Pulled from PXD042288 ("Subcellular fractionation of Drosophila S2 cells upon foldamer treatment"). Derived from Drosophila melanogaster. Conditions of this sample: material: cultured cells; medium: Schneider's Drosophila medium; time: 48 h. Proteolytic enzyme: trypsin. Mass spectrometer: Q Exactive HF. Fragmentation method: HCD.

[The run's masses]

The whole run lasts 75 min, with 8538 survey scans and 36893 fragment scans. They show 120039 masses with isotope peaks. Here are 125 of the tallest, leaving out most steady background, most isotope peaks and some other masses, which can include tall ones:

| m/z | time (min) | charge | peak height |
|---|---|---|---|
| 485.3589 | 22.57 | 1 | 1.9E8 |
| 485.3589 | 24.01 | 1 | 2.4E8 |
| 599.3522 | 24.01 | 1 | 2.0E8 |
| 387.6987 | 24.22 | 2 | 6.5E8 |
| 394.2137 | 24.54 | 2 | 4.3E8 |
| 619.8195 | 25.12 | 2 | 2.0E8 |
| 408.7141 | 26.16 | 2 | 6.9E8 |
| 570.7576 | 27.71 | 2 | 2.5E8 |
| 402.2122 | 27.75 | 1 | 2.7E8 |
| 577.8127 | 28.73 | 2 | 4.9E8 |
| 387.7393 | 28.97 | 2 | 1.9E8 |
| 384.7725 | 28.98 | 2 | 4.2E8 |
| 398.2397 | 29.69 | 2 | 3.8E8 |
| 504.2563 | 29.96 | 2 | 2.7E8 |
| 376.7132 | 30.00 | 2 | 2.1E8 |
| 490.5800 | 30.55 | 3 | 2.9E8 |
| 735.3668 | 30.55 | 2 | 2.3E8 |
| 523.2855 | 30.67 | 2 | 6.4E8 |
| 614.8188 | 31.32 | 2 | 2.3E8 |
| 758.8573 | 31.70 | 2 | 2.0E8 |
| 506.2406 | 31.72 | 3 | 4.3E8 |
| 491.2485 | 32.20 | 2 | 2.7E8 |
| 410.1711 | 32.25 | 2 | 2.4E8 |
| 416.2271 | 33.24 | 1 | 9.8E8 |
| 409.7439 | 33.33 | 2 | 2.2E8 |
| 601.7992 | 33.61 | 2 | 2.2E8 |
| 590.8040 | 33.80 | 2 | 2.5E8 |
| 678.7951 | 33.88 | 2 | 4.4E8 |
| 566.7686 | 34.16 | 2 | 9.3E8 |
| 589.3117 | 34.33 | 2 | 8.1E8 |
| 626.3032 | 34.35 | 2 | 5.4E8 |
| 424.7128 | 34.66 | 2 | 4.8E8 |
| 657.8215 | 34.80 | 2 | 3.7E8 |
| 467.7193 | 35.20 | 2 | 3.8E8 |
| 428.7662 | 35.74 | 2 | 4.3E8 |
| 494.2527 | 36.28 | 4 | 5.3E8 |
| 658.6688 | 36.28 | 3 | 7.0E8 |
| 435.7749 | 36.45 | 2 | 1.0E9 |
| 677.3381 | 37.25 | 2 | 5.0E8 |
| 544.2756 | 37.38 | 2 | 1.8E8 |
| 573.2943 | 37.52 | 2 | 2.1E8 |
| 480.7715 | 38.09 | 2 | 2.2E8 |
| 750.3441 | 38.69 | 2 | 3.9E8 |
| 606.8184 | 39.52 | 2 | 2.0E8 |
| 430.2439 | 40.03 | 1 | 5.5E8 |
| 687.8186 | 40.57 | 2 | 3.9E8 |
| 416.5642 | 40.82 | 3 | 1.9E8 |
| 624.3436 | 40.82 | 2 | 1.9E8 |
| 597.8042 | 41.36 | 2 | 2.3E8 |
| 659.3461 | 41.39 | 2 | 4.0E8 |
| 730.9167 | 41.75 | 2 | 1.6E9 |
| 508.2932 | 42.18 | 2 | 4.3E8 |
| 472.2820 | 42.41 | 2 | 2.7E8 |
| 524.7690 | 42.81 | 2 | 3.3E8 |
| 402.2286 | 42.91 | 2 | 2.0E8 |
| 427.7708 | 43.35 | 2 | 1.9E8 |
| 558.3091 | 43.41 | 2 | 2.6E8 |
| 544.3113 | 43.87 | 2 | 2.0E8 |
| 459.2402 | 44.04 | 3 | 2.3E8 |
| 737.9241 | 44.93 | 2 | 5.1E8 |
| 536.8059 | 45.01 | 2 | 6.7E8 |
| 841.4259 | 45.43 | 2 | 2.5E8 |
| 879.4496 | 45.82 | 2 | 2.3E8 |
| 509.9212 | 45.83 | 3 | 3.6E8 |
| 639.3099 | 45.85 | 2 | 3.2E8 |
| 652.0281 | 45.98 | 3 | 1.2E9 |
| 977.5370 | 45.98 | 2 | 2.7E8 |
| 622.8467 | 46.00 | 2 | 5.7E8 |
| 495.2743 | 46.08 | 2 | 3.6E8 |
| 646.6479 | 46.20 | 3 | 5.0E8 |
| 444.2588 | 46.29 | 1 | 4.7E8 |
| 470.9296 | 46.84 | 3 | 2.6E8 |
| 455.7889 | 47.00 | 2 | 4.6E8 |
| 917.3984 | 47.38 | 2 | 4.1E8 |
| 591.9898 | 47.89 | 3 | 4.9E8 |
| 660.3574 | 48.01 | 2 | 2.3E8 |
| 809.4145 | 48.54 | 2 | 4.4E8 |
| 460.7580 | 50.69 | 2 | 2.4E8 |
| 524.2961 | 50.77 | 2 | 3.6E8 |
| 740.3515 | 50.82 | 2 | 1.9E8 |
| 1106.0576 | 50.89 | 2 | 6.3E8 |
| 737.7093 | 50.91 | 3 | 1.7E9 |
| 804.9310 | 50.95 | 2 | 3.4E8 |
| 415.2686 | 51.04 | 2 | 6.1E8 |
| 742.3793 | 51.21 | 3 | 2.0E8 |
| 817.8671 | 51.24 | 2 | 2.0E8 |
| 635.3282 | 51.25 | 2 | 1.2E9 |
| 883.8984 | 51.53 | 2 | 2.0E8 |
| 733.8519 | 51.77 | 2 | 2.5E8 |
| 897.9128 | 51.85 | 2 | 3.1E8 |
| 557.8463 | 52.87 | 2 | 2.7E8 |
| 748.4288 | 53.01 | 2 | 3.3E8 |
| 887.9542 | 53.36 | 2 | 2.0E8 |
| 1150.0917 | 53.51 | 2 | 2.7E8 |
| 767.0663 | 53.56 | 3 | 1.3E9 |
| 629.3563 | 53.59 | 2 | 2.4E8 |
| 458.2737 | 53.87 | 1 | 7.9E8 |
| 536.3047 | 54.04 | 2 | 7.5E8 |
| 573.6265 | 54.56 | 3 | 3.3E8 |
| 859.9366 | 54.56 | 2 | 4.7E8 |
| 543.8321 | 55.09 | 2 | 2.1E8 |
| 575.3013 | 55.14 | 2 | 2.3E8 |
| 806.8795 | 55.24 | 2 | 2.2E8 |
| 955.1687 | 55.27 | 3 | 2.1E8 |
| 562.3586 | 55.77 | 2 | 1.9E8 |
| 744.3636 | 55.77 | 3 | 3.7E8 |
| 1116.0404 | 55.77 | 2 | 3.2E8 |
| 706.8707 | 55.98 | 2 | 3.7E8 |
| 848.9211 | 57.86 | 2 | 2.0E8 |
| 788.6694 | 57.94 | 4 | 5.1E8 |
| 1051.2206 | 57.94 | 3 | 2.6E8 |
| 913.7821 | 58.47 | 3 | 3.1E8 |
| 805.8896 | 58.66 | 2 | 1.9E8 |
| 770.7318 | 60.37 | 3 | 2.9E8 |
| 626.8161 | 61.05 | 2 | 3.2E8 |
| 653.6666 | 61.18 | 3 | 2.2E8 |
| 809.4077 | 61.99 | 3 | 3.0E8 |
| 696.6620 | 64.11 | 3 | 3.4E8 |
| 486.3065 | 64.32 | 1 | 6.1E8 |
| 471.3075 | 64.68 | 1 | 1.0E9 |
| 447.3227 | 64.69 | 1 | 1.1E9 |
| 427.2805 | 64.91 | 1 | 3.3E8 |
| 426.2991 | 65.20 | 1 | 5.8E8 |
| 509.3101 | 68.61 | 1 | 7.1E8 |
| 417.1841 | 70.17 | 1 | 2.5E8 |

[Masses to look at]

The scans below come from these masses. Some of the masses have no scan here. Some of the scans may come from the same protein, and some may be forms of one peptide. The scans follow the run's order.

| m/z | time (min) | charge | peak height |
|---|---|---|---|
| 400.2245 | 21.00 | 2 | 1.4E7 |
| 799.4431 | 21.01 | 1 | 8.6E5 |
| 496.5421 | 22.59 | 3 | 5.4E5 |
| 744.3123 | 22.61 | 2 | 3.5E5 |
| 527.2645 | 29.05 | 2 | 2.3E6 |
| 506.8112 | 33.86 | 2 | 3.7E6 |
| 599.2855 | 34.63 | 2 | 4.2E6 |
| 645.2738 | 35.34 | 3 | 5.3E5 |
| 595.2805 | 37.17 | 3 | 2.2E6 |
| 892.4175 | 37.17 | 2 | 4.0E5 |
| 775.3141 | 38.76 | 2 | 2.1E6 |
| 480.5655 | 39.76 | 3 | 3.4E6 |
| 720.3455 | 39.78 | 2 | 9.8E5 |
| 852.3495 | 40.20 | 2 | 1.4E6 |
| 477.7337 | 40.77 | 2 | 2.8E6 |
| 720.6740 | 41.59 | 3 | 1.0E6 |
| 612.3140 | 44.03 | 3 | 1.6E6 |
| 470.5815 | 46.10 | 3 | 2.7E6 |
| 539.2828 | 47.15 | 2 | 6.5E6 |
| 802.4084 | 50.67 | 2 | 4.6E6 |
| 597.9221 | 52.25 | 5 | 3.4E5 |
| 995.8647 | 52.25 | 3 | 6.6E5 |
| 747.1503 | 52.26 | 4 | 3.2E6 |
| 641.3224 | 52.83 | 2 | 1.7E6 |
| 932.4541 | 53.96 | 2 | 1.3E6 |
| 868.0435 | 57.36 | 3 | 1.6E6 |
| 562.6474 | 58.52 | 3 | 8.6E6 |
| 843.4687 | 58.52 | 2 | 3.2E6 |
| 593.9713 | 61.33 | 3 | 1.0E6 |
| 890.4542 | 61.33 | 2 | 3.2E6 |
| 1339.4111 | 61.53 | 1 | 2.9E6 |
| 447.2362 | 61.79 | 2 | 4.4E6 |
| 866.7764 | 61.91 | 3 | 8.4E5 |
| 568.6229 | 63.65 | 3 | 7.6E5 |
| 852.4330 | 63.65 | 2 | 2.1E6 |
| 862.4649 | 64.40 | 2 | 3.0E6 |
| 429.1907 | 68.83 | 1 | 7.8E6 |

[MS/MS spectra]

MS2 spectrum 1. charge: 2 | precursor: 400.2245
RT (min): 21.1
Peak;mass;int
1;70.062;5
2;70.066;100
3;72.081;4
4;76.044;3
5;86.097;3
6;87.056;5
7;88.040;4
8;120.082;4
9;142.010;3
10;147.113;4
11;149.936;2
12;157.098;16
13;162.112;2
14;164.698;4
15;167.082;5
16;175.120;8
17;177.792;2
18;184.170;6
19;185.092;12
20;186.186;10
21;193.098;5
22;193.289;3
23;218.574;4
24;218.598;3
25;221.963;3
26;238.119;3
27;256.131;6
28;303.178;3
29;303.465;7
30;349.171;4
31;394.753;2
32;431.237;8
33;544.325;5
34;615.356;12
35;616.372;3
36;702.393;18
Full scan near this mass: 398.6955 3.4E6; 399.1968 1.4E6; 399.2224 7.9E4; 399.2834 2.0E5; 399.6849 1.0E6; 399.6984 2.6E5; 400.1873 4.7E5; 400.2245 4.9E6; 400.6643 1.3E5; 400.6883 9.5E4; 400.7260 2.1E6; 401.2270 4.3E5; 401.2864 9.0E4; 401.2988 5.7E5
Annotation:
P immonium 70.066
L/I immonium 86.097
a2 157.098
b2-H2O 167.082
y1 175.120
b2 185.092
b3-H2O 238.119
b3 256.131
y2 303.178
y3 431.237
y4 544.325
y5 615.356
y6 702.393
Hits:
  PSAIQQR (prob. 90%)

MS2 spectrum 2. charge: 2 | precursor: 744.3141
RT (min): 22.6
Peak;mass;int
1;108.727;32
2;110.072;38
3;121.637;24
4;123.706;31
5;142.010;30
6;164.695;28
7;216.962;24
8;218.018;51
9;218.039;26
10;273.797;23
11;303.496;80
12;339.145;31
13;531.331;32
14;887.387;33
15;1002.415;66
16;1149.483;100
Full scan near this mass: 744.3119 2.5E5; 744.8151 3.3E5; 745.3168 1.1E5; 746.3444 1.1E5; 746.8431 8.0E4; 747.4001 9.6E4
Annotation:
H immonium 110.072
b3 339.145
y7 887.387
y8 1002.415
y9 1149.483
Hits:
  NSHFDEHESTER (prob. 90%)
Source protein: Protein zwilch (Zwilch, Q9VA00)

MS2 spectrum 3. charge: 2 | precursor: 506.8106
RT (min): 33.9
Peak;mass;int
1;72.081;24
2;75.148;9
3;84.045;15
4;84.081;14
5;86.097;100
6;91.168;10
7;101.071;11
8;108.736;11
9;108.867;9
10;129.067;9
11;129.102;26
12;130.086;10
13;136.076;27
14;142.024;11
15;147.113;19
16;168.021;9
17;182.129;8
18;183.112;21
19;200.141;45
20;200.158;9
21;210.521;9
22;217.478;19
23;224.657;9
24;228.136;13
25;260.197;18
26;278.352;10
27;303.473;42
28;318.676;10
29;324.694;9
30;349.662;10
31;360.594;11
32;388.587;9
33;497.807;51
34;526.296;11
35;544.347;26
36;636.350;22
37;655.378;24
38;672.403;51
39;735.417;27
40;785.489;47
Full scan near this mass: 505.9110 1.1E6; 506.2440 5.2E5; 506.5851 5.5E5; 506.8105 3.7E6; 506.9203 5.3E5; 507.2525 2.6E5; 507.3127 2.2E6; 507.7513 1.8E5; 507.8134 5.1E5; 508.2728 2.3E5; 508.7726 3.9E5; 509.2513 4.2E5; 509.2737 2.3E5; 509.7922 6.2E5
Annotation:
V immonium 72.081
Q-NH3 immonium 84.045
K-NH3 immonium 84.081
L/I immonium 86.097
a1 101.071
y1-H2O 129.102
y1-NH3 130.086
y1 147.113
a2 200.141
b2 228.136
y2 260.197
p-H2O++ 497.807
y5 544.347
b6-H2O 636.350
y6-NH3 655.378
y6 672.403
b7-H2O 735.417
y7 785.489
Hits:
  QVIQNAVIK (prob. 99%)
Source protein: Glucosidase II subunit alpha (GCS2alpha, Q7KMM4)

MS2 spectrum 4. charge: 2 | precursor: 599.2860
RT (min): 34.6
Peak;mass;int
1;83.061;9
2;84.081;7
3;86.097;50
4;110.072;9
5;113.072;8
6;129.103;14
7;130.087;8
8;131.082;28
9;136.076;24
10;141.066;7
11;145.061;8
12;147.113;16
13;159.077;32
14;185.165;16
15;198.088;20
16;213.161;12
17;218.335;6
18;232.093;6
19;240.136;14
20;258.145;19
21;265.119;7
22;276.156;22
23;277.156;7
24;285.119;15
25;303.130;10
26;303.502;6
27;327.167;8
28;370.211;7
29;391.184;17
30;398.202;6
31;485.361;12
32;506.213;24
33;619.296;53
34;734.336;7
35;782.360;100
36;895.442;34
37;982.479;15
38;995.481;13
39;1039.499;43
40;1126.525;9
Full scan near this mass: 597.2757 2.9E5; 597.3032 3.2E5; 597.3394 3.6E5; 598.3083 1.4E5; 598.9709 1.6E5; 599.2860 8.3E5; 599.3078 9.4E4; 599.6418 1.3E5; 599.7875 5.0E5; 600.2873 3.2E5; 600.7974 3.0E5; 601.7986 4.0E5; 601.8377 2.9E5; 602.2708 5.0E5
Annotation:
K-NH3 immonium 84.081
L/I immonium 86.097
y1-H2O 129.103
y1-NH3 130.087
a2 131.082
Y immonium 136.076
b2-H2O 141.066
internal SG 145.061
y1 147.113
b2 159.077
b3-H2O 198.088
internal SGS 232.093
y2-H2O 258.145
y2 276.156
internal LY 277.156
b4-H2O 285.119
b4 303.130
y3 391.184
b5-H2O 398.202
y4 506.213
y5 619.296
y6 782.360
y7 895.442
y8 982.479
y9 1039.499
y10 1126.525
Hits:
  ASGSLYLDDEK (prob. 99%)
Source protein: Glucosidase II subunit alpha (GCS2alpha, Q7KMM4)

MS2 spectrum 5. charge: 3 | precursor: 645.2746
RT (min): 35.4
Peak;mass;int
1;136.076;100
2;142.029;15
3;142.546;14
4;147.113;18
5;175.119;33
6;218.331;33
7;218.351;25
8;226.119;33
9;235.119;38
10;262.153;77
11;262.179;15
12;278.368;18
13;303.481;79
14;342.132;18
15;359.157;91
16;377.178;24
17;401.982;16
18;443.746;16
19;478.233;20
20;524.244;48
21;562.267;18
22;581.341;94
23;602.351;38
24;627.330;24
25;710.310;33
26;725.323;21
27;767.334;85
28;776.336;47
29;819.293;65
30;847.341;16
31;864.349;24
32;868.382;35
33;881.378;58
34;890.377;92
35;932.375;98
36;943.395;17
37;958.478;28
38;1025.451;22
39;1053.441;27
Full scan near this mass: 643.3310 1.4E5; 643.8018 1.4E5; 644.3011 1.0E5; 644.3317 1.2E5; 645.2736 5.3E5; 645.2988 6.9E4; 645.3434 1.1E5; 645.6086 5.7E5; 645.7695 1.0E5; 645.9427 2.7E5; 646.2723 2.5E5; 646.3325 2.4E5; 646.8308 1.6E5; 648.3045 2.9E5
Annotation:
Y immonium 136.076
y1 175.119
y2 262.153
y3 377.178
y4 524.244
y6 710.310
y7 767.334
b8 776.336
y8-NH3 864.349
y8 881.378
b9 890.377
a10 1025.451
b10 1053.441
Hits:
  GGGGRFEDNYNGGEFDSR (prob. 99%)
Source protein: ATP-dependent RNA helicase bel (bel, Q9VHP0)

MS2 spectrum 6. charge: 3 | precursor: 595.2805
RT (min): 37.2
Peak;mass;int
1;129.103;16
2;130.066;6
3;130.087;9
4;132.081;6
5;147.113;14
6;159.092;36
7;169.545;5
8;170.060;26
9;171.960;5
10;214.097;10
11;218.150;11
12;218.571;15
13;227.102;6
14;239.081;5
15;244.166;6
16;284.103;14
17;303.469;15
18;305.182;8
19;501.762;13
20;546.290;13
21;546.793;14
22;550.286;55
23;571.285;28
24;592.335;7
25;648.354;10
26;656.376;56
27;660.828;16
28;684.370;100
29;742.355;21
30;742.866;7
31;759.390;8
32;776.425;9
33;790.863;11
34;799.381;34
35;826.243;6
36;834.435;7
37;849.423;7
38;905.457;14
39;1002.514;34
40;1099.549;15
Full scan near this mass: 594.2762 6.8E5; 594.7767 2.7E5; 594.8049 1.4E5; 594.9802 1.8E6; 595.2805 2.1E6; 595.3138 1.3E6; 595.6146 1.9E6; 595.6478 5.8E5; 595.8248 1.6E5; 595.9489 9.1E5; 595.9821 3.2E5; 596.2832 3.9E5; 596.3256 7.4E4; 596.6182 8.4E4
Annotation:
y1-H2O 129.103
y1-NH3 130.087
y1 147.113
W immonium 159.092
y2 218.150
b2-NH3 284.103
y3 305.182
y10++ 546.290
y10++ 13C 546.793
y6 592.335
y12++ 660.828
y13++ 742.355
y14-NH3++ 790.863
y14++ 799.381
Hits:
  WNYNDERDVTSVSAK (prob. 99%)
Source protein: Glucosidase II subunit alpha (GCS2alpha, Q7KMM4)
Probably co-isolated: EREVGIPPEQSLETAK/3 at m/z 594.98, with b5 571.285, y6 648.354, b6 684.370, y8 905.457, y9 1002.514

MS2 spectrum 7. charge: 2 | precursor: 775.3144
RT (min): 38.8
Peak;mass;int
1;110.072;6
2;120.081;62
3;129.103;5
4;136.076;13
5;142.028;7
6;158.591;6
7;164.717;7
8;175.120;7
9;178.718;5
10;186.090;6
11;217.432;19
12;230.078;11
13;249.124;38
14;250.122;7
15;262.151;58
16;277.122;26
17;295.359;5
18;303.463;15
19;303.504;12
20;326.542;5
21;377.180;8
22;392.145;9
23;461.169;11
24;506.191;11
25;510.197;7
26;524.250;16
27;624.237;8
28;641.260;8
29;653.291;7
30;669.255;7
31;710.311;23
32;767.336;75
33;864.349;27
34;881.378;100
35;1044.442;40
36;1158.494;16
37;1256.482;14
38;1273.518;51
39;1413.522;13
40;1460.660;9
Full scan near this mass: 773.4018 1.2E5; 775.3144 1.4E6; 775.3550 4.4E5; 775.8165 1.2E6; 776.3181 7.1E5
Relative to scan 5, the neutral mass is about 384.19 Da lighter. Shared peaks include scan 5's y1, y2, y3, y4, y6, y7 and y8. Shifted by that mass: scan 5's b8 to 392.145 (b3 here), b9 to 506.191 (b4 here), b10 to 669.255 (b5 here).
Annotation:
F immonium 120.081
Y immonium 136.076
y1 175.120
internal DN 230.078
a2 249.124
y2 262.151
b2 277.122
y3 377.180
b3 392.145
b4 506.191
y4 524.250
a5 641.260
y5 653.291
b5 669.255
y6 710.311
y7 767.336
y8-NH3 864.349
y8 881.378
y9 1044.442
y10 1158.494
y11-NH3 1256.482
y11 1273.518
Hits:
  FEDNYNGGEFDSR (prob. 99%)
Source protein: ATP-dependent RNA helicase bel (bel, Q9VHP0)

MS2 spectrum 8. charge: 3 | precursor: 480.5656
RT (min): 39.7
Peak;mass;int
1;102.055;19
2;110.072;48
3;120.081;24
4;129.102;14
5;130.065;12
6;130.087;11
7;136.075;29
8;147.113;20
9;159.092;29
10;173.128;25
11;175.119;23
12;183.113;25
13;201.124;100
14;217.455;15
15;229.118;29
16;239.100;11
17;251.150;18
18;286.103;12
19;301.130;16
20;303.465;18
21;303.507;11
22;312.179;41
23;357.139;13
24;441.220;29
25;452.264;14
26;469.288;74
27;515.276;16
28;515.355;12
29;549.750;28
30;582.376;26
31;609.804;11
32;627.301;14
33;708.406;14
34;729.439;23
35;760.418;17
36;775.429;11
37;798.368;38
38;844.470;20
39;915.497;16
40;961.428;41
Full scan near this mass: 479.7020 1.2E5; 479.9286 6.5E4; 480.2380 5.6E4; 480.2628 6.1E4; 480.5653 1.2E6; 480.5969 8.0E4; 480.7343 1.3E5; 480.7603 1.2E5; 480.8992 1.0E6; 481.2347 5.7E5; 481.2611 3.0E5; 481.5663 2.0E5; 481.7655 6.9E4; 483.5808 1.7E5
Annotation:
E immonium 102.055
H immonium 110.072
Y immonium 136.075
W immonium 159.092
y1 175.119
a2 201.124
b2 229.118
internal IH 251.150
internal HY 301.130
y2 312.179
y3 441.220
y8++ 549.750
y4 627.301
y6 798.368
y7 961.428
Hits:
  DLIHYGNWEHR (prob. 99%)
Source protein: Glucosidase II subunit alpha (GCS2alpha, Q7KMM4)

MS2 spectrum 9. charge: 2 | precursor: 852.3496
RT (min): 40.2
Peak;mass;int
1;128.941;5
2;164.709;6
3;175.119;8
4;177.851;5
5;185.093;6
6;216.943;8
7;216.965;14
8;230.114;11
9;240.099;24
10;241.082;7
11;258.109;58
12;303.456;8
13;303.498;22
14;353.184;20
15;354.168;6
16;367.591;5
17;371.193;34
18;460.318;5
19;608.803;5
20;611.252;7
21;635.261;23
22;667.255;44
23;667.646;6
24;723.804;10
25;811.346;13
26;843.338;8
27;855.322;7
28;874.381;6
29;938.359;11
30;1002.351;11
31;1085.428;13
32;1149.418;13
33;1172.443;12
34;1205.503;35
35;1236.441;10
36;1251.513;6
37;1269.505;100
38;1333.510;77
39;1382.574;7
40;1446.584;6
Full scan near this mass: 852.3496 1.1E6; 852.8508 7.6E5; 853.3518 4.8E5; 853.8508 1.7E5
Annotation:
y1 175.119
internal PS 185.093
a2 230.114
b2-H2O 240.099
b2-NH3 241.082
b2 258.109
b3-H2O 353.184
b3-NH3 354.168
b3 371.193
y5 611.252
y11-CH4SO++ 635.261
y11++ 667.255
y12++ 723.804
p-H2O++ 843.338
y7 855.322
y8-CH4SO 938.359
y8 1002.351
y9-CH4SO 1085.428
y9 1149.418
y10 1236.441
y11-CH4SO 1269.505
y11 1333.510
y12 1446.584
Hits:
  QEIPSFM(ox)EDM(ox)SSDR (prob. 99%)
Source protein: ATP-dependent RNA helicase bel (bel, Q9VHP0)

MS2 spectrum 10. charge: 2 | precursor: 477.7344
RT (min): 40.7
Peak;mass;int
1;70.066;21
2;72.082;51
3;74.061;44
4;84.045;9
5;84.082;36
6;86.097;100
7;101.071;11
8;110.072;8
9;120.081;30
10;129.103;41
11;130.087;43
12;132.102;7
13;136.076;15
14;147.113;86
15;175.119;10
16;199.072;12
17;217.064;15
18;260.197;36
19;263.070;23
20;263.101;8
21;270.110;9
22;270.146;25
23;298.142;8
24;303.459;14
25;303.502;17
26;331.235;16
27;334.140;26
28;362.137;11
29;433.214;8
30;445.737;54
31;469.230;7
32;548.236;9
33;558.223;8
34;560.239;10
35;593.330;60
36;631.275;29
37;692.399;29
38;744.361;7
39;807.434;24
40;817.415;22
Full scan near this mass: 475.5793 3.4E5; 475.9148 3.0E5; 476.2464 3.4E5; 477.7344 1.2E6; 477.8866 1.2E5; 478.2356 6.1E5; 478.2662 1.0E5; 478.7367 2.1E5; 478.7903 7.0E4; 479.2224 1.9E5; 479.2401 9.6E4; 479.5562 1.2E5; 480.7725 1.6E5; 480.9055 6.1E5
Annotation:
V immonium 72.082
K-NH3 immonium 84.082
L/I immonium 86.097
F immonium 120.081
y1-H2O 129.103
y1-NH3 130.087
y1 147.113
b2-CH4SO 199.072
y2 260.197
b2 263.070
internal DF 263.101
b3-CH4SO 298.142
y3 331.235
a3 334.140
b3 362.137
p-CH4SO++ 445.737
b5-CH4SO 560.239
y5 593.330
b6-CH4SO 631.275
y6 692.399
b7-CH4SO 744.361
y7 807.434
Hits:
  M(ox)DVDFAIK (prob. 99%)
Source protein: Glucosidase II subunit alpha (GCS2alpha, Q7KMM4)

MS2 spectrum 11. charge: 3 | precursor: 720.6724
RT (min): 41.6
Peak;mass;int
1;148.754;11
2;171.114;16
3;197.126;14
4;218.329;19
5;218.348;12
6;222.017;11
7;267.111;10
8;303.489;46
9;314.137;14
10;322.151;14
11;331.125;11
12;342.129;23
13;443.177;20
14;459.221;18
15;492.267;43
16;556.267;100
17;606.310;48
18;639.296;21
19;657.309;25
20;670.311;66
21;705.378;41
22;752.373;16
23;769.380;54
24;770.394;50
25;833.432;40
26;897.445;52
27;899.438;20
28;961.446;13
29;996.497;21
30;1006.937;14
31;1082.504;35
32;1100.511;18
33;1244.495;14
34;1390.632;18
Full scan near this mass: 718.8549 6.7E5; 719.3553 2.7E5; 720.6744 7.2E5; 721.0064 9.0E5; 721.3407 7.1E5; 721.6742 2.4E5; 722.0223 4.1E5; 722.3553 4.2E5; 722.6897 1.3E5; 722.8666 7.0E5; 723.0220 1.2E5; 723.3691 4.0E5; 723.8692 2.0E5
Annotation:
a2 171.114
b3 314.137
y2 322.151
internal ENS 331.125
internal PDE 342.129
b4 443.177
y3 459.221
y4-CH4SO 492.267
y4 556.267
y5-CH4SO 606.310
b6-H2O 639.296
b6 657.309
y5 670.311
y6-CH4SO 705.378
y6 769.380
b7 770.394
y7 897.445
b8 899.438
y8-CH4SO 996.497
b10-H2O 1082.504
b10 1100.511
y11 1390.632
Hits:
  TPDETLIENSYQVNPHM(ox)R (prob. 95%)
Source protein: Protein zwilch (Zwilch, Q9VA00)

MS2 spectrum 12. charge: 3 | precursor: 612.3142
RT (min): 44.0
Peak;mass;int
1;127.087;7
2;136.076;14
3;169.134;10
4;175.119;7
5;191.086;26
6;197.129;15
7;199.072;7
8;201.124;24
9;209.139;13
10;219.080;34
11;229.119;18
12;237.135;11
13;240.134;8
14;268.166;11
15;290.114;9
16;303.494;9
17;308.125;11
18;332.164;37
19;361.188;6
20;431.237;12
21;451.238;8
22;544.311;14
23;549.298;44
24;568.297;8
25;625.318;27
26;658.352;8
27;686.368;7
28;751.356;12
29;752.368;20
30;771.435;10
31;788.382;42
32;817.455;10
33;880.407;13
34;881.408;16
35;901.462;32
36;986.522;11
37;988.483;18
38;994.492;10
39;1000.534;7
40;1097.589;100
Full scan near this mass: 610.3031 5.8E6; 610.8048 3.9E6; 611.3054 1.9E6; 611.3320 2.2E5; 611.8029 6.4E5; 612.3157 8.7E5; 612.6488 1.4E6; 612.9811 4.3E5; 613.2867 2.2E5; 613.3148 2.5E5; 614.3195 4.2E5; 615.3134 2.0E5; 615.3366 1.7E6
Annotation:
Y immonium 136.076
internal VP-CO 169.134
y1 175.119
a2 191.086
internal VP 197.129
b2 219.080
b3-CH4SO 268.166
internal YGS-H2O 290.114
internal YGS 308.125
b3 332.164
y4 431.237
y8++ 451.238
y10++ 549.298
y5 568.297
y6 625.318
y7 788.382
y8 901.462
y9 1000.534
y10 1097.589
Hits:
  M(ox)ALYGSVPVIYGHGAQR (prob. 99%)
Source protein: Glucosidase II subunit alpha (GCS2alpha, Q7KMM4)

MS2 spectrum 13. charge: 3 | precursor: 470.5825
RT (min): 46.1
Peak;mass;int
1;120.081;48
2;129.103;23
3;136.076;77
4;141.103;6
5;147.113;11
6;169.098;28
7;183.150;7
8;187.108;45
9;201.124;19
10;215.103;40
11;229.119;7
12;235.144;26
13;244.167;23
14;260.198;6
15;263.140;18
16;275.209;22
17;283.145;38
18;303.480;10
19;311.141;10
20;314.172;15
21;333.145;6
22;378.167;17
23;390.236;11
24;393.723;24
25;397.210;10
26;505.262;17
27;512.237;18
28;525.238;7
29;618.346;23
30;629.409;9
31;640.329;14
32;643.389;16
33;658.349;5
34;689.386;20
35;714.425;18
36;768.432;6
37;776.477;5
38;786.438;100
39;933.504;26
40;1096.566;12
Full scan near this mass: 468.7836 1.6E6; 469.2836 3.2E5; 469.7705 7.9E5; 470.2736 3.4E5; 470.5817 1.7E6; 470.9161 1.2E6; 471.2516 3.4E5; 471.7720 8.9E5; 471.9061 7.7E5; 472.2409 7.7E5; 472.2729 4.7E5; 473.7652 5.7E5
Annotation:
F immonium 120.081
y1-H2O 129.103
Y immonium 136.076
internal PA-CO 141.103
y1 147.113
internal PA 169.098
a2 187.108
internal ID-CO 201.124
b2 215.103
internal ID 229.119
internal VY-CO 235.144
internal VY 263.140
y2 275.209
internal YF-CO 283.145
internal YF 311.141
b3 314.172
internal DVY 378.167
y3 390.236
y7++ 393.723
internal PAID 397.210
y4 505.262
internal PAIDD 512.237
internal DVYF 525.238
y5 618.346
internal PAIDDK 640.329
y6 689.386
y7-H2O 768.432
y7 786.438
y8 933.504
y9 1096.566
Hits:
  VDVYFPAIDDKK (prob. 99%)
Source protein: Glucosidase II subunit alpha (GCS2alpha, Q7KMM4)

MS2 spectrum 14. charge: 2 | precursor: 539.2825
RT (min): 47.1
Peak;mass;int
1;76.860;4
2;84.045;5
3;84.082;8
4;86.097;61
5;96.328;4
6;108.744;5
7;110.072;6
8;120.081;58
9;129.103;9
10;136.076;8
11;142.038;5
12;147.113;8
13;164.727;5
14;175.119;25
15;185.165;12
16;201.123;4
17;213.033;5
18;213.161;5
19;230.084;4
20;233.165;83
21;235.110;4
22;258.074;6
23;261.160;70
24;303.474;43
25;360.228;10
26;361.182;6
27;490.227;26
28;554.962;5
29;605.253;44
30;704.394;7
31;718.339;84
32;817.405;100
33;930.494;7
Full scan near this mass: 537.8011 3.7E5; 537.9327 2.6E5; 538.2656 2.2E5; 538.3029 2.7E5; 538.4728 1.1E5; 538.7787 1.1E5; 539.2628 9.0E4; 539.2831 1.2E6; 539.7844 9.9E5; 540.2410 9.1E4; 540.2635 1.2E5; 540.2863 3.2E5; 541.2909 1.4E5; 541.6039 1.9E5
Annotation:
E-H2O immonium 84.045
L/I immonium 86.097
F immonium 120.081
y1 175.119
internal LV-CO 185.165
internal LV 213.161
a2 233.165
b2 261.160
b3 360.228
y3 361.182
y4 490.227
y5 605.253
y6 718.339
y7 817.405
y8 930.494
Hits:
  FLVLDEADR (prob. 99%)
Source protein: ATP-dependent RNA helicase bel (bel, Q9VHP0) (or a close relative)

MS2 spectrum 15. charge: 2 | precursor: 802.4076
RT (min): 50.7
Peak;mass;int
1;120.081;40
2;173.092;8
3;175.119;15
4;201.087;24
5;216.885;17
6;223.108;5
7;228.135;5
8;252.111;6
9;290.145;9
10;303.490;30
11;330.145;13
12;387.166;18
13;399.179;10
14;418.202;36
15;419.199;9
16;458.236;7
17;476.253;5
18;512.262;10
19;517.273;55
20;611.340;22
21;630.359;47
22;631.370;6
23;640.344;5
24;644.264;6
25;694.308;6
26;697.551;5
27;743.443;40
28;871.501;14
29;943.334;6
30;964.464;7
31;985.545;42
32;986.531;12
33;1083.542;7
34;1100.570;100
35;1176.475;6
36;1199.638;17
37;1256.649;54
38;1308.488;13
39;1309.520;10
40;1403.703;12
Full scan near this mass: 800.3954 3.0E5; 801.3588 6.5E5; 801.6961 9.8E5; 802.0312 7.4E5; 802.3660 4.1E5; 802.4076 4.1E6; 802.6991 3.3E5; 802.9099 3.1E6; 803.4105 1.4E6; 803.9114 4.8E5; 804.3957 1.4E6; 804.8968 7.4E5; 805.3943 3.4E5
Annotation:
F immonium 120.081
a2 173.092
y1 175.119
b2 201.087
internal VQ 228.135
y2 290.145
b3-H2O 330.145
b4-H2O 387.166
y3 418.202
y4 517.273
y5 630.359
y6 743.443
y7 871.501
y8 985.545
y9-NH3 1083.542
y9 1100.570
y10 1199.638
y11 1256.649
Hits:
  EAFGVDNQLLVQDR (prob. 99%)
Source protein: Glucosidase II subunit alpha (GCS2alpha, Q7KMM4)

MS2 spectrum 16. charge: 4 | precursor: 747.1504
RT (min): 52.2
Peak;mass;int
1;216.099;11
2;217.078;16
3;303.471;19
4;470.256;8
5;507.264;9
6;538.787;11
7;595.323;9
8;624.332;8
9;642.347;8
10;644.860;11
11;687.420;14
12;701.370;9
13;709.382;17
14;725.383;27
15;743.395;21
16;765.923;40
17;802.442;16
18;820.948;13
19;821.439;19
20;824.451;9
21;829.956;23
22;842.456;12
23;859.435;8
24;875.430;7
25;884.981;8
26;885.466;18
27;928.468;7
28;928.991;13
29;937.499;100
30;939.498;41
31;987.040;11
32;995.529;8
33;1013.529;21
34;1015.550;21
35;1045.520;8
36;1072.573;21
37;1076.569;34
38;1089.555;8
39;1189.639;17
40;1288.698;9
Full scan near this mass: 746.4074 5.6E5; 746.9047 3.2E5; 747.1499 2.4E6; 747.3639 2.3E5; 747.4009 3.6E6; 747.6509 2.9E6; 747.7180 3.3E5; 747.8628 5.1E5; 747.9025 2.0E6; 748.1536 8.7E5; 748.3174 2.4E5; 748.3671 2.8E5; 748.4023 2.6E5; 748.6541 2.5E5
Annotation:
internal SQ 216.099
y8++ 470.256
y9++ 538.787
y10++ 595.323
b7-H2O 624.332
b7 642.347
y11++ 644.860
y6 687.420
y12++ 709.382
b8-H2O 725.383
b8 743.395
y13++ 765.923
y7 802.442
y14-H2O++ 820.948
y14-NH3++ 821.439
b9-H2O 824.451
y14++ 829.956
b9 842.456
y15-H2O++ 884.981
y15-NH3++ 885.466
y16-NH3++ 928.991
y16++ 937.499
y8 939.498
y17++ 987.040
b11-H2O 995.529
b11 1013.529
y18++ 1015.550
y19++ 1072.573
y9 1076.569
y10 1189.639
y11 1288.698
Hits:
  VPSSASITVNGVSQQLEVLHHDNTVVVR (prob. 95%)
Source protein: Glucosidase II subunit alpha (GCS2alpha, Q7KMM4)

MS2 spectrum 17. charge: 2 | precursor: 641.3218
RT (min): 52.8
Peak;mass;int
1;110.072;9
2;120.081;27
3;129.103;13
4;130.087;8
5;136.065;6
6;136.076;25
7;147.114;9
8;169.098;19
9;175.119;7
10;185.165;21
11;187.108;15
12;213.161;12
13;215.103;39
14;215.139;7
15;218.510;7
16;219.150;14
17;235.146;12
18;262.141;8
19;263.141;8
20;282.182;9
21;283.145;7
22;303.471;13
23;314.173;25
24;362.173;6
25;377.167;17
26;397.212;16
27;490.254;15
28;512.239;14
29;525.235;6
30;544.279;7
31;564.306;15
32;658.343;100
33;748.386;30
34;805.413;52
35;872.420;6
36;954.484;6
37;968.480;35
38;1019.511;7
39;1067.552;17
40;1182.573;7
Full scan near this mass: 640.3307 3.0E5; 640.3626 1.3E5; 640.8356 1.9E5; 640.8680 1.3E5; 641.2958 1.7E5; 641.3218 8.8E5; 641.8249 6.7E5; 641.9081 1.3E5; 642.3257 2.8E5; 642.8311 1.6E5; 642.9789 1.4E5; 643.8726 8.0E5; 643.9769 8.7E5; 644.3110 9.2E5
Compared with scan 13, this peptide measures about 128.10 Da lighter. Shared peaks include that scan's b2, b3 and y1. Moved by the same mass: scan 13's y3 to 262.141 (y2 here), y4 to 377.167 (y3 here), y5 to 490.254 (y4 here), y7 to 658.343 (y6 here), y8 to 805.413 (y7 here).
Annotation:
F immonium 120.081
y1-H2O 129.103
y1-NH3 130.087
Y immonium 136.076
y1 147.114
internal PA 169.098
a2 187.108
b2 215.103
internal VY-CO 235.146
y2 262.141
internal VY 263.141
internal PAI 282.182
b3 314.173
y3 377.167
internal PAID 397.212
y4 490.254
internal PAIDD 512.239
internal DVYF 525.235
y6 658.343
y7 805.413
y8 968.480
y9 1067.552
y10 1182.573
Hits:
  VDVYFPAIDDK (prob. 99%)
Source protein: Glucosidase II subunit alpha (GCS2alpha, Q7KMM4)

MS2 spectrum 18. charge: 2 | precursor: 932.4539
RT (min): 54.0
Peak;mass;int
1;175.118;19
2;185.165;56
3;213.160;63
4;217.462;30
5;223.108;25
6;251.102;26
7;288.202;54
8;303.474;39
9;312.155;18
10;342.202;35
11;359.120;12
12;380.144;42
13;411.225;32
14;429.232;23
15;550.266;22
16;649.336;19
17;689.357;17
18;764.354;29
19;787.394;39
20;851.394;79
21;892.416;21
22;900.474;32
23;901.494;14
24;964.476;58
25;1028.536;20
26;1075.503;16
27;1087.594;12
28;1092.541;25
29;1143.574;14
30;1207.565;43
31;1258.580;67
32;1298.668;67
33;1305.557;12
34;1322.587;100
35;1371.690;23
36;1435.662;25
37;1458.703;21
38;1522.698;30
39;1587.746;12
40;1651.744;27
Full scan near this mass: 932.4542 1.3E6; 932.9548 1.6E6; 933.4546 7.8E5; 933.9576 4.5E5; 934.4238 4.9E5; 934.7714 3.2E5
Annotation:
y1 175.118
a2 185.165
b2 213.160
y2 288.202
b3 342.202
internal DDQ 359.120
b4-H2O 411.225
b4 429.232
y4 550.266
y5 649.336
y6 764.354
y7-CH4SO 787.394
y7 851.394
y8-CH4SO 900.474
y8 964.476
y9-CH4SO 1028.536
y9-NH3 1075.503
y9 1092.541
y10 1207.565
y11-NH3 1305.557
y11 1322.587
y12 1435.662
y13-CH4SO 1458.703
y13 1522.698
y14-CH4SO 1587.746
y14 1651.744
Hits:
  LVESIDDQLSDVM(ox)DIR (prob. 99%)
Source protein: Protein zwilch (Zwilch, Q9VA00)

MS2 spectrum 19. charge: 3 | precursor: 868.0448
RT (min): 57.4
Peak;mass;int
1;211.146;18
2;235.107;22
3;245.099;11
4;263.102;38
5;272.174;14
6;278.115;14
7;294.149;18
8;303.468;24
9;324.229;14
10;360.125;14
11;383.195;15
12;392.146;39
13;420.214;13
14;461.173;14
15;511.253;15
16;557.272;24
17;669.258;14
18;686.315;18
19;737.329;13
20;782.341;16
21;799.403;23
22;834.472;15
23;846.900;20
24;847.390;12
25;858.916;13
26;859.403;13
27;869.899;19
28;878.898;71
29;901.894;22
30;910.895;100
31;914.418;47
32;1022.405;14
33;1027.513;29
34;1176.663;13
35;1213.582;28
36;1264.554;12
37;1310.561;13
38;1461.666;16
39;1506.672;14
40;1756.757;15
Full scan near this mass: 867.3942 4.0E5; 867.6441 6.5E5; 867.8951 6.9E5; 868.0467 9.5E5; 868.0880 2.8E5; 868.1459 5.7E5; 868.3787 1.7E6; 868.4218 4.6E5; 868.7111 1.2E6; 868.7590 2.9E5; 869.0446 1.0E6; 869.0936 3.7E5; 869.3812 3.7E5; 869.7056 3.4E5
Annotation:
internal IP 211.146
a2 235.107
internal PM(ox) 245.099
b2 263.102
internal YN 278.115
internal PM(ox)D 360.125
b3 392.146
y4 420.214
internal PM(ox)DT 461.173
y5 557.272
b5 669.258
y6 686.315
b6 782.341
y7 799.403
y15-CH4SO++ 878.898
y15-H2O++ 901.894
y15++ 910.895
y8 914.418
y9 1027.513
y10 1213.582
y12 1461.666
Hits:
  FDEYNIPM(ox)DTM(ox)WLDIEHTDGK (prob. 99%)
Source protein: Glucosidase II subunit alpha (GCS2alpha, Q7KMM4)

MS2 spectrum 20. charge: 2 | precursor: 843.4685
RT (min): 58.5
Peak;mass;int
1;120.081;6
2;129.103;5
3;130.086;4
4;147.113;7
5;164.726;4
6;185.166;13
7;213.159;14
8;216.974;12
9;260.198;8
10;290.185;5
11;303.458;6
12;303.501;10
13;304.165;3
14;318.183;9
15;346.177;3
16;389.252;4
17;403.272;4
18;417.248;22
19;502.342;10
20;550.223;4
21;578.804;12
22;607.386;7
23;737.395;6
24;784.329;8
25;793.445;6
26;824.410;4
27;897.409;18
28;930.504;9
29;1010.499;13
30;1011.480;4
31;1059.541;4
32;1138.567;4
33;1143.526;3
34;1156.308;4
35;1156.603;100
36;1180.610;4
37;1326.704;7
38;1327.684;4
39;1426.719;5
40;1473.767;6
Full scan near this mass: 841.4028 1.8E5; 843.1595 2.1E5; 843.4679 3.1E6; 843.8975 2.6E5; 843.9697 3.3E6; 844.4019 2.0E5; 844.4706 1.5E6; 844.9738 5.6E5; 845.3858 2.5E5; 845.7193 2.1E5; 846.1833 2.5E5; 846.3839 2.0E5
Annotation:
F immonium 120.081
y1-H2O 129.103
y1-NH3 130.086
y1 147.113
a2 185.166
b2 213.159
y2 260.198
internal LFG 318.183
a4 389.252
b4 417.248
y4-H2O 502.342
internal PEHAD 550.223
y10++ 578.804
y5 607.386
y13++ 737.395
y7 793.445
y8 930.504
y9 1059.541
y10-H2O 1138.567
y10 1156.603
y12 1326.704
b13 1426.719
y13 1473.767
Hits:
  VLFGIPEHADSFILK (prob. 99%)
Source protein: Glucosidase II subunit alpha (GCS2alpha, Q7KMM4)

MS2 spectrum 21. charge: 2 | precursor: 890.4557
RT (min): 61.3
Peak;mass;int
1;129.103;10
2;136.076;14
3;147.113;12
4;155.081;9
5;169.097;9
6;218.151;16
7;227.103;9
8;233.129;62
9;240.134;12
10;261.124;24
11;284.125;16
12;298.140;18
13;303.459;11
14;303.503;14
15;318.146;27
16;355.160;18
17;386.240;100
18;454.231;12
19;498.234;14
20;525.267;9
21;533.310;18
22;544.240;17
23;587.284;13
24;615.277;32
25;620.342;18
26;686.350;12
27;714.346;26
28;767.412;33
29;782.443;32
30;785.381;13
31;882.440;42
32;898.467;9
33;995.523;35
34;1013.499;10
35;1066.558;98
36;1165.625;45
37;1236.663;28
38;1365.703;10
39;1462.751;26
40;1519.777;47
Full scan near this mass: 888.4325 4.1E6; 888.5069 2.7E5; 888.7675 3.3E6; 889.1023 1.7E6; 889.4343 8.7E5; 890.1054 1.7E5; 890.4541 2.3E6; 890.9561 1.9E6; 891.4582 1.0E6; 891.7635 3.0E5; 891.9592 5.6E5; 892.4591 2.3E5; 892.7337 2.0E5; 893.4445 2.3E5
Annotation:
y1-H2O 129.103
Y immonium 136.076
y1 147.113
internal GP 155.081
internal PA 169.097
y2 218.151
internal PE 227.103
a2 233.129
internal PAA 240.134
b2 261.124
internal GPE 284.125
internal PEA 298.140
b3 318.146
internal GPEA 355.160
y4 386.240
y10-NH3++ 525.267
y5 533.310
b5 544.240
a6 587.284
b6 615.277
y6 620.342
a7 686.350
b7 714.346
y7 767.412
b8 785.381
y8 882.440
b9 898.467
y9 995.523
b10 1013.499
y10 1066.558
y11 1165.625
y12 1236.663
y13 1365.703
y14 1462.751
y15 1519.777
Hits:
  PYGPEAVALDFSFPAAK (prob. 99%)
Source protein: Glucosidase II subunit alpha (GCS2alpha, Q7KMM4)

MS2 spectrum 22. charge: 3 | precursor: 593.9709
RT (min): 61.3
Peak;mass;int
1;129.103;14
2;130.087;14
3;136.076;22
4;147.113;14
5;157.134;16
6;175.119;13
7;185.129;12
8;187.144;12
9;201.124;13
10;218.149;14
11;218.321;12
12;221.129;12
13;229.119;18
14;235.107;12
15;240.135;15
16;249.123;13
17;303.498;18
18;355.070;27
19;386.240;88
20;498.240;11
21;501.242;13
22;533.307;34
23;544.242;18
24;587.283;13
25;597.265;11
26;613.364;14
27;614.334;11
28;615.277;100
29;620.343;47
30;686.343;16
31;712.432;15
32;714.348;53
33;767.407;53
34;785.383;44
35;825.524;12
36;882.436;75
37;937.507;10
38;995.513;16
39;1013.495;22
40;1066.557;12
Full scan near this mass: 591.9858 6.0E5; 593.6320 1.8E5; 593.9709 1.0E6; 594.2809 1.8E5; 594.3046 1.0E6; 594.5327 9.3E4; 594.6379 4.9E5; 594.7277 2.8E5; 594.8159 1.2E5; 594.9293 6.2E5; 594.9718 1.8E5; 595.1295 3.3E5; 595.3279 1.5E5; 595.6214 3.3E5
The same neutral mass as scan 21, at another charge and at about the same time. The peaks in common include scan 21's y2, y4, y5, y6, y7, y8, y9 and y10.
Annotation:
y1-H2O 129.103
y1-NH3 130.087
Y immonium 136.076
y1 147.113
internal AL-CO 157.134
internal AL 185.129
y2-NH3 201.124
y2 218.149
internal LD 229.119
internal FS 235.107
internal PAA 240.135
y4 386.240
y5 533.307
b5 544.242
a6 587.283
b6-H2O 597.265
b6 615.277
y6 620.343
b7 714.348
y7 767.407
b8 785.383
y8 882.436
y9 995.513
b10 1013.495
y10 1066.557
Hits:
  PYGPEAVALDFSFPAAK (prob. 99%)
Source protein: Glucosidase II subunit alpha (GCS2alpha, Q7KMM4)

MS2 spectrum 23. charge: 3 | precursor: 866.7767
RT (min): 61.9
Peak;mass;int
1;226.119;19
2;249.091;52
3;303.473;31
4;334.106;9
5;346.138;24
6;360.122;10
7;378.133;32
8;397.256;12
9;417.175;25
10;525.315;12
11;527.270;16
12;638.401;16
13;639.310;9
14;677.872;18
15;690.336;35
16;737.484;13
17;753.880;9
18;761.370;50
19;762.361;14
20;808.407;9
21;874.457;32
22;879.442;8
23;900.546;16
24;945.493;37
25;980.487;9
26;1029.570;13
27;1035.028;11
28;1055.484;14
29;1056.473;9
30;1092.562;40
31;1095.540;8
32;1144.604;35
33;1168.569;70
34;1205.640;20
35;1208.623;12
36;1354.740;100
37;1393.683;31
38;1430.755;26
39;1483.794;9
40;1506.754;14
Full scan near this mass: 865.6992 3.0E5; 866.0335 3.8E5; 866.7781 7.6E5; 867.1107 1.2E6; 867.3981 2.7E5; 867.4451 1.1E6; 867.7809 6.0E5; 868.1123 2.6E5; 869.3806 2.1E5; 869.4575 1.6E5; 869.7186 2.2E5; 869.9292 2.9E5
Annotation:
internal PQ 226.119
b3 346.138
b4 417.175
y4 527.270
y5 690.336
b14++ 753.880
y6 761.370
y7 874.457
y8 945.493
y18++ 1035.028
b10 1055.484
y9 1092.562
b11 1168.569
y10 1205.640
b13 1393.683
y12 1430.755
b14 1506.754
Hits:
  (pyro)-QYAALTGTHELPQLFALAYHQSR (prob. 99%)
Source protein: Glucosidase II subunit alpha (GCS2alpha, Q7KMM4)

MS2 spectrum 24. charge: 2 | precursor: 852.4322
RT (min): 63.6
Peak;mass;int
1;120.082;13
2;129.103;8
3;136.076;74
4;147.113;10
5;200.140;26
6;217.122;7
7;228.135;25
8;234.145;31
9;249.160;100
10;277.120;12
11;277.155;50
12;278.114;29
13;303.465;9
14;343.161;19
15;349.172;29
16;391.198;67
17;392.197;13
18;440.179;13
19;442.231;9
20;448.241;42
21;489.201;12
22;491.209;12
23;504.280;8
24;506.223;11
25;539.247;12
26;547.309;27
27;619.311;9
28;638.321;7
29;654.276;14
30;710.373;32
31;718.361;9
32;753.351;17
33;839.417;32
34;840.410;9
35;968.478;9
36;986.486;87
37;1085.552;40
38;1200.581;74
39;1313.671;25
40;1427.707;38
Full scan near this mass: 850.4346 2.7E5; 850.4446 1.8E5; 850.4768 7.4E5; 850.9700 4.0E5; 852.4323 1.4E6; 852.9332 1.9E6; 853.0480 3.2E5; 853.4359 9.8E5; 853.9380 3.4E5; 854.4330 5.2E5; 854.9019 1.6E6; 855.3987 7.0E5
Annotation:
F immonium 120.082
y1-H2O 129.103
Y immonium 136.076
y1 147.113
internal NL-CO 200.140
internal NL 228.135
y2 234.145
a2 249.160
internal FE 277.120
b2 277.155
internal YN 278.114
internal NLD 343.161
y3 349.172
b3 391.198
internal FEY 440.179
internal NLDV 442.231
y4 448.241
b4 504.280
internal YNLD 506.223
y5 547.309
b5 619.311
y6 710.373
y7 839.417
y8-H2O 968.478
y8 986.486
y9 1085.552
y10 1200.581
y11 1313.671
y12 1427.707
Hits:
  LYNLDVFEYVVDSK (prob. 99%)
Source protein: Glucosidase II subunit alpha (GCS2alpha, Q7KMM4)

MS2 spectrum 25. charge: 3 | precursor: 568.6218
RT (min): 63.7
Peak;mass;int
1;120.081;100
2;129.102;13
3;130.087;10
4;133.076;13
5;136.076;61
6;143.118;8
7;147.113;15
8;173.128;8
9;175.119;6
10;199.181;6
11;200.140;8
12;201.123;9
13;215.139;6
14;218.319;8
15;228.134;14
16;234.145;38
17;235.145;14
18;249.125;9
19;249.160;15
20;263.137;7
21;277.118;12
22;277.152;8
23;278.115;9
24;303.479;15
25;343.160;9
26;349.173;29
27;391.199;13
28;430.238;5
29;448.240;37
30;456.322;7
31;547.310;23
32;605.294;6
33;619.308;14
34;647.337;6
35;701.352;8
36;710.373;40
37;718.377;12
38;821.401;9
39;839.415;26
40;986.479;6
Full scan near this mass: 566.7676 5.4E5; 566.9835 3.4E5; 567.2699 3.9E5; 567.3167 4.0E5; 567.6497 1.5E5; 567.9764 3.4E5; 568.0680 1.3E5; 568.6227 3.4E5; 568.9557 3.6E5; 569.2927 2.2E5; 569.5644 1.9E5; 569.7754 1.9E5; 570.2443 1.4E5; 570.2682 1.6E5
Same neutral mass as scan 24, at another charge and at about the same time. Shared peaks include that scan's y1, y2, y3, y4, y5, y6, y7 and y8.
Annotation:
F immonium 120.081
y1-H2O 129.102
y1-NH3 130.087
Y immonium 136.076
y1 147.113
internal NL-CO 200.140
internal NL 228.134
y2 234.145
internal YV-CO 235.145
internal FE-CO 249.125
a2 249.160
internal YV 263.137
internal FE 277.118
b2 277.152
internal YN 278.115
internal NLD 343.160
y3 349.173
b3 391.199
y4 448.240
y5 547.310
b5 619.308
b6-NH3 701.352
y6 710.373
b6 718.377
y7-H2O 821.401
y7 839.415
y8 986.479
Hits:
  LYNLDVFEYVVDSK (prob. 99%)
Source protein: Glucosidase II subunit alpha (GCS2alpha, Q7KMM4)

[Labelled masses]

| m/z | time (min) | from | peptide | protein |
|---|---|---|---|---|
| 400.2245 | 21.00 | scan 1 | PSAIQQR | - |
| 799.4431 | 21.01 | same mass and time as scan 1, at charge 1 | PSAIQQR | - |
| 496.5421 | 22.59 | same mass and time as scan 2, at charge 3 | NSHFDEHESTER | Zwilch |
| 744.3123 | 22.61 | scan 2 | NSHFDEHESTER | Zwilch |
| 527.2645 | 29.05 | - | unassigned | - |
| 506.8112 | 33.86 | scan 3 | QVIQNAVIK | GCS2alpha |
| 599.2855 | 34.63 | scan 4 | ASGSLYLDDEK | GCS2alpha |
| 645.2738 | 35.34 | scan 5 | GGGGRFEDNYNGGEFDSR | bel |
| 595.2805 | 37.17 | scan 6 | WNYNDERDVTSVSAK | GCS2alpha |
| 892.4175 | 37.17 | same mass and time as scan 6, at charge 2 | WNYNDERDVTSVSAK | GCS2alpha |
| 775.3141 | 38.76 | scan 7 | FEDNYNGGEFDSR | bel |
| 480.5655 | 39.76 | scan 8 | DLIHYGNWEHR | GCS2alpha |
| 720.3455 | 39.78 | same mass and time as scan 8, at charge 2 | DLIHYGNWEHR | GCS2alpha |
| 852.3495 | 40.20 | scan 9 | QEIPSFM(ox)EDM(ox)SSDR | bel |
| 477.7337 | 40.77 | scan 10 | M(ox)DVDFAIK | GCS2alpha |
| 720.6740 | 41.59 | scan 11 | TPDETLIENSYQVNPHM(ox)R | Zwilch |
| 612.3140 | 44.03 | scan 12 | M(ox)ALYGSVPVIYGHGAQR | GCS2alpha |
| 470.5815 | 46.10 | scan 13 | VDVYFPAIDDKK | GCS2alpha |
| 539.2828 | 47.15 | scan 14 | FLVLDEADR | bel (or a close relative) |
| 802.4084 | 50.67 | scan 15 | EAFGVDNQLLVQDR | GCS2alpha |
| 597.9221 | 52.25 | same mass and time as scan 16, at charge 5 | VPSSASITVNGVSQQLEVLHHDNTVVVR | GCS2alpha |
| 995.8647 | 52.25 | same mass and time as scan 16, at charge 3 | VPSSASITVNGVSQQLEVLHHDNTVVVR | GCS2alpha |
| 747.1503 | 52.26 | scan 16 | VPSSASITVNGVSQQLEVLHHDNTVVVR | GCS2alpha |
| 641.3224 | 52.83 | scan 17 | VDVYFPAIDDK | GCS2alpha |
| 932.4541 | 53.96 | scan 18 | LVESIDDQLSDVM(ox)DIR | Zwilch |
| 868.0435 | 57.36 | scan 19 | FDEYNIPM(ox)DTM(ox)WLDIEHTDGK | GCS2alpha |
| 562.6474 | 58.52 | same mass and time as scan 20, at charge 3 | VLFGIPEHADSFILK | GCS2alpha |
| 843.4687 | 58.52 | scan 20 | VLFGIPEHADSFILK | GCS2alpha |
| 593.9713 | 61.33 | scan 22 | PYGPEAVALDFSFPAAK | GCS2alpha |
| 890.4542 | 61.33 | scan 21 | PYGPEAVALDFSFPAAK | GCS2alpha |
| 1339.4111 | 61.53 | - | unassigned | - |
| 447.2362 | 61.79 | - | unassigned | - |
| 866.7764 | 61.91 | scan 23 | (pyro)-QYAALTGTHELPQLFALAYHQSR | GCS2alpha |
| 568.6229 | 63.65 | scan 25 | LYNLDVFEYVVDSK | GCS2alpha |
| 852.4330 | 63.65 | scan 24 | LYNLDVFEYVVDSK | GCS2alpha |
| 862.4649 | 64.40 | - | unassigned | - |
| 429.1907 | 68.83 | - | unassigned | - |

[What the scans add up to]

- Scans 2, 11 and 18: 3 peptides of Protein zwilch (Zwilch, Q9VA00). These scans cover residues 194-211, 498-509 and 550-565 of its 641 residues.
- Scans 3, 4, 6, 8, 10, 12, 13, 15, 16, 17, 19, 20, 21, 22, 23, 24 and 25: 15 peptides of Glucosidase II subunit alpha (GCS2alpha, Q7KMM4). These scans cover residues 218-249, 259-289, 356-414, 537-547, 672-680, 715-728, 742-753, 822-832, 880-907 and 913-920 of its 924 residues.
- Scans 5, 7, 9 and 14: 4 peptides of ATP-dependent RNA helicase bel (bel, Q9VHP0). These scans cover residues 129-146, 455-463 and 683-696 of its 798 residues. 1 of the peptides could also come from a close relative.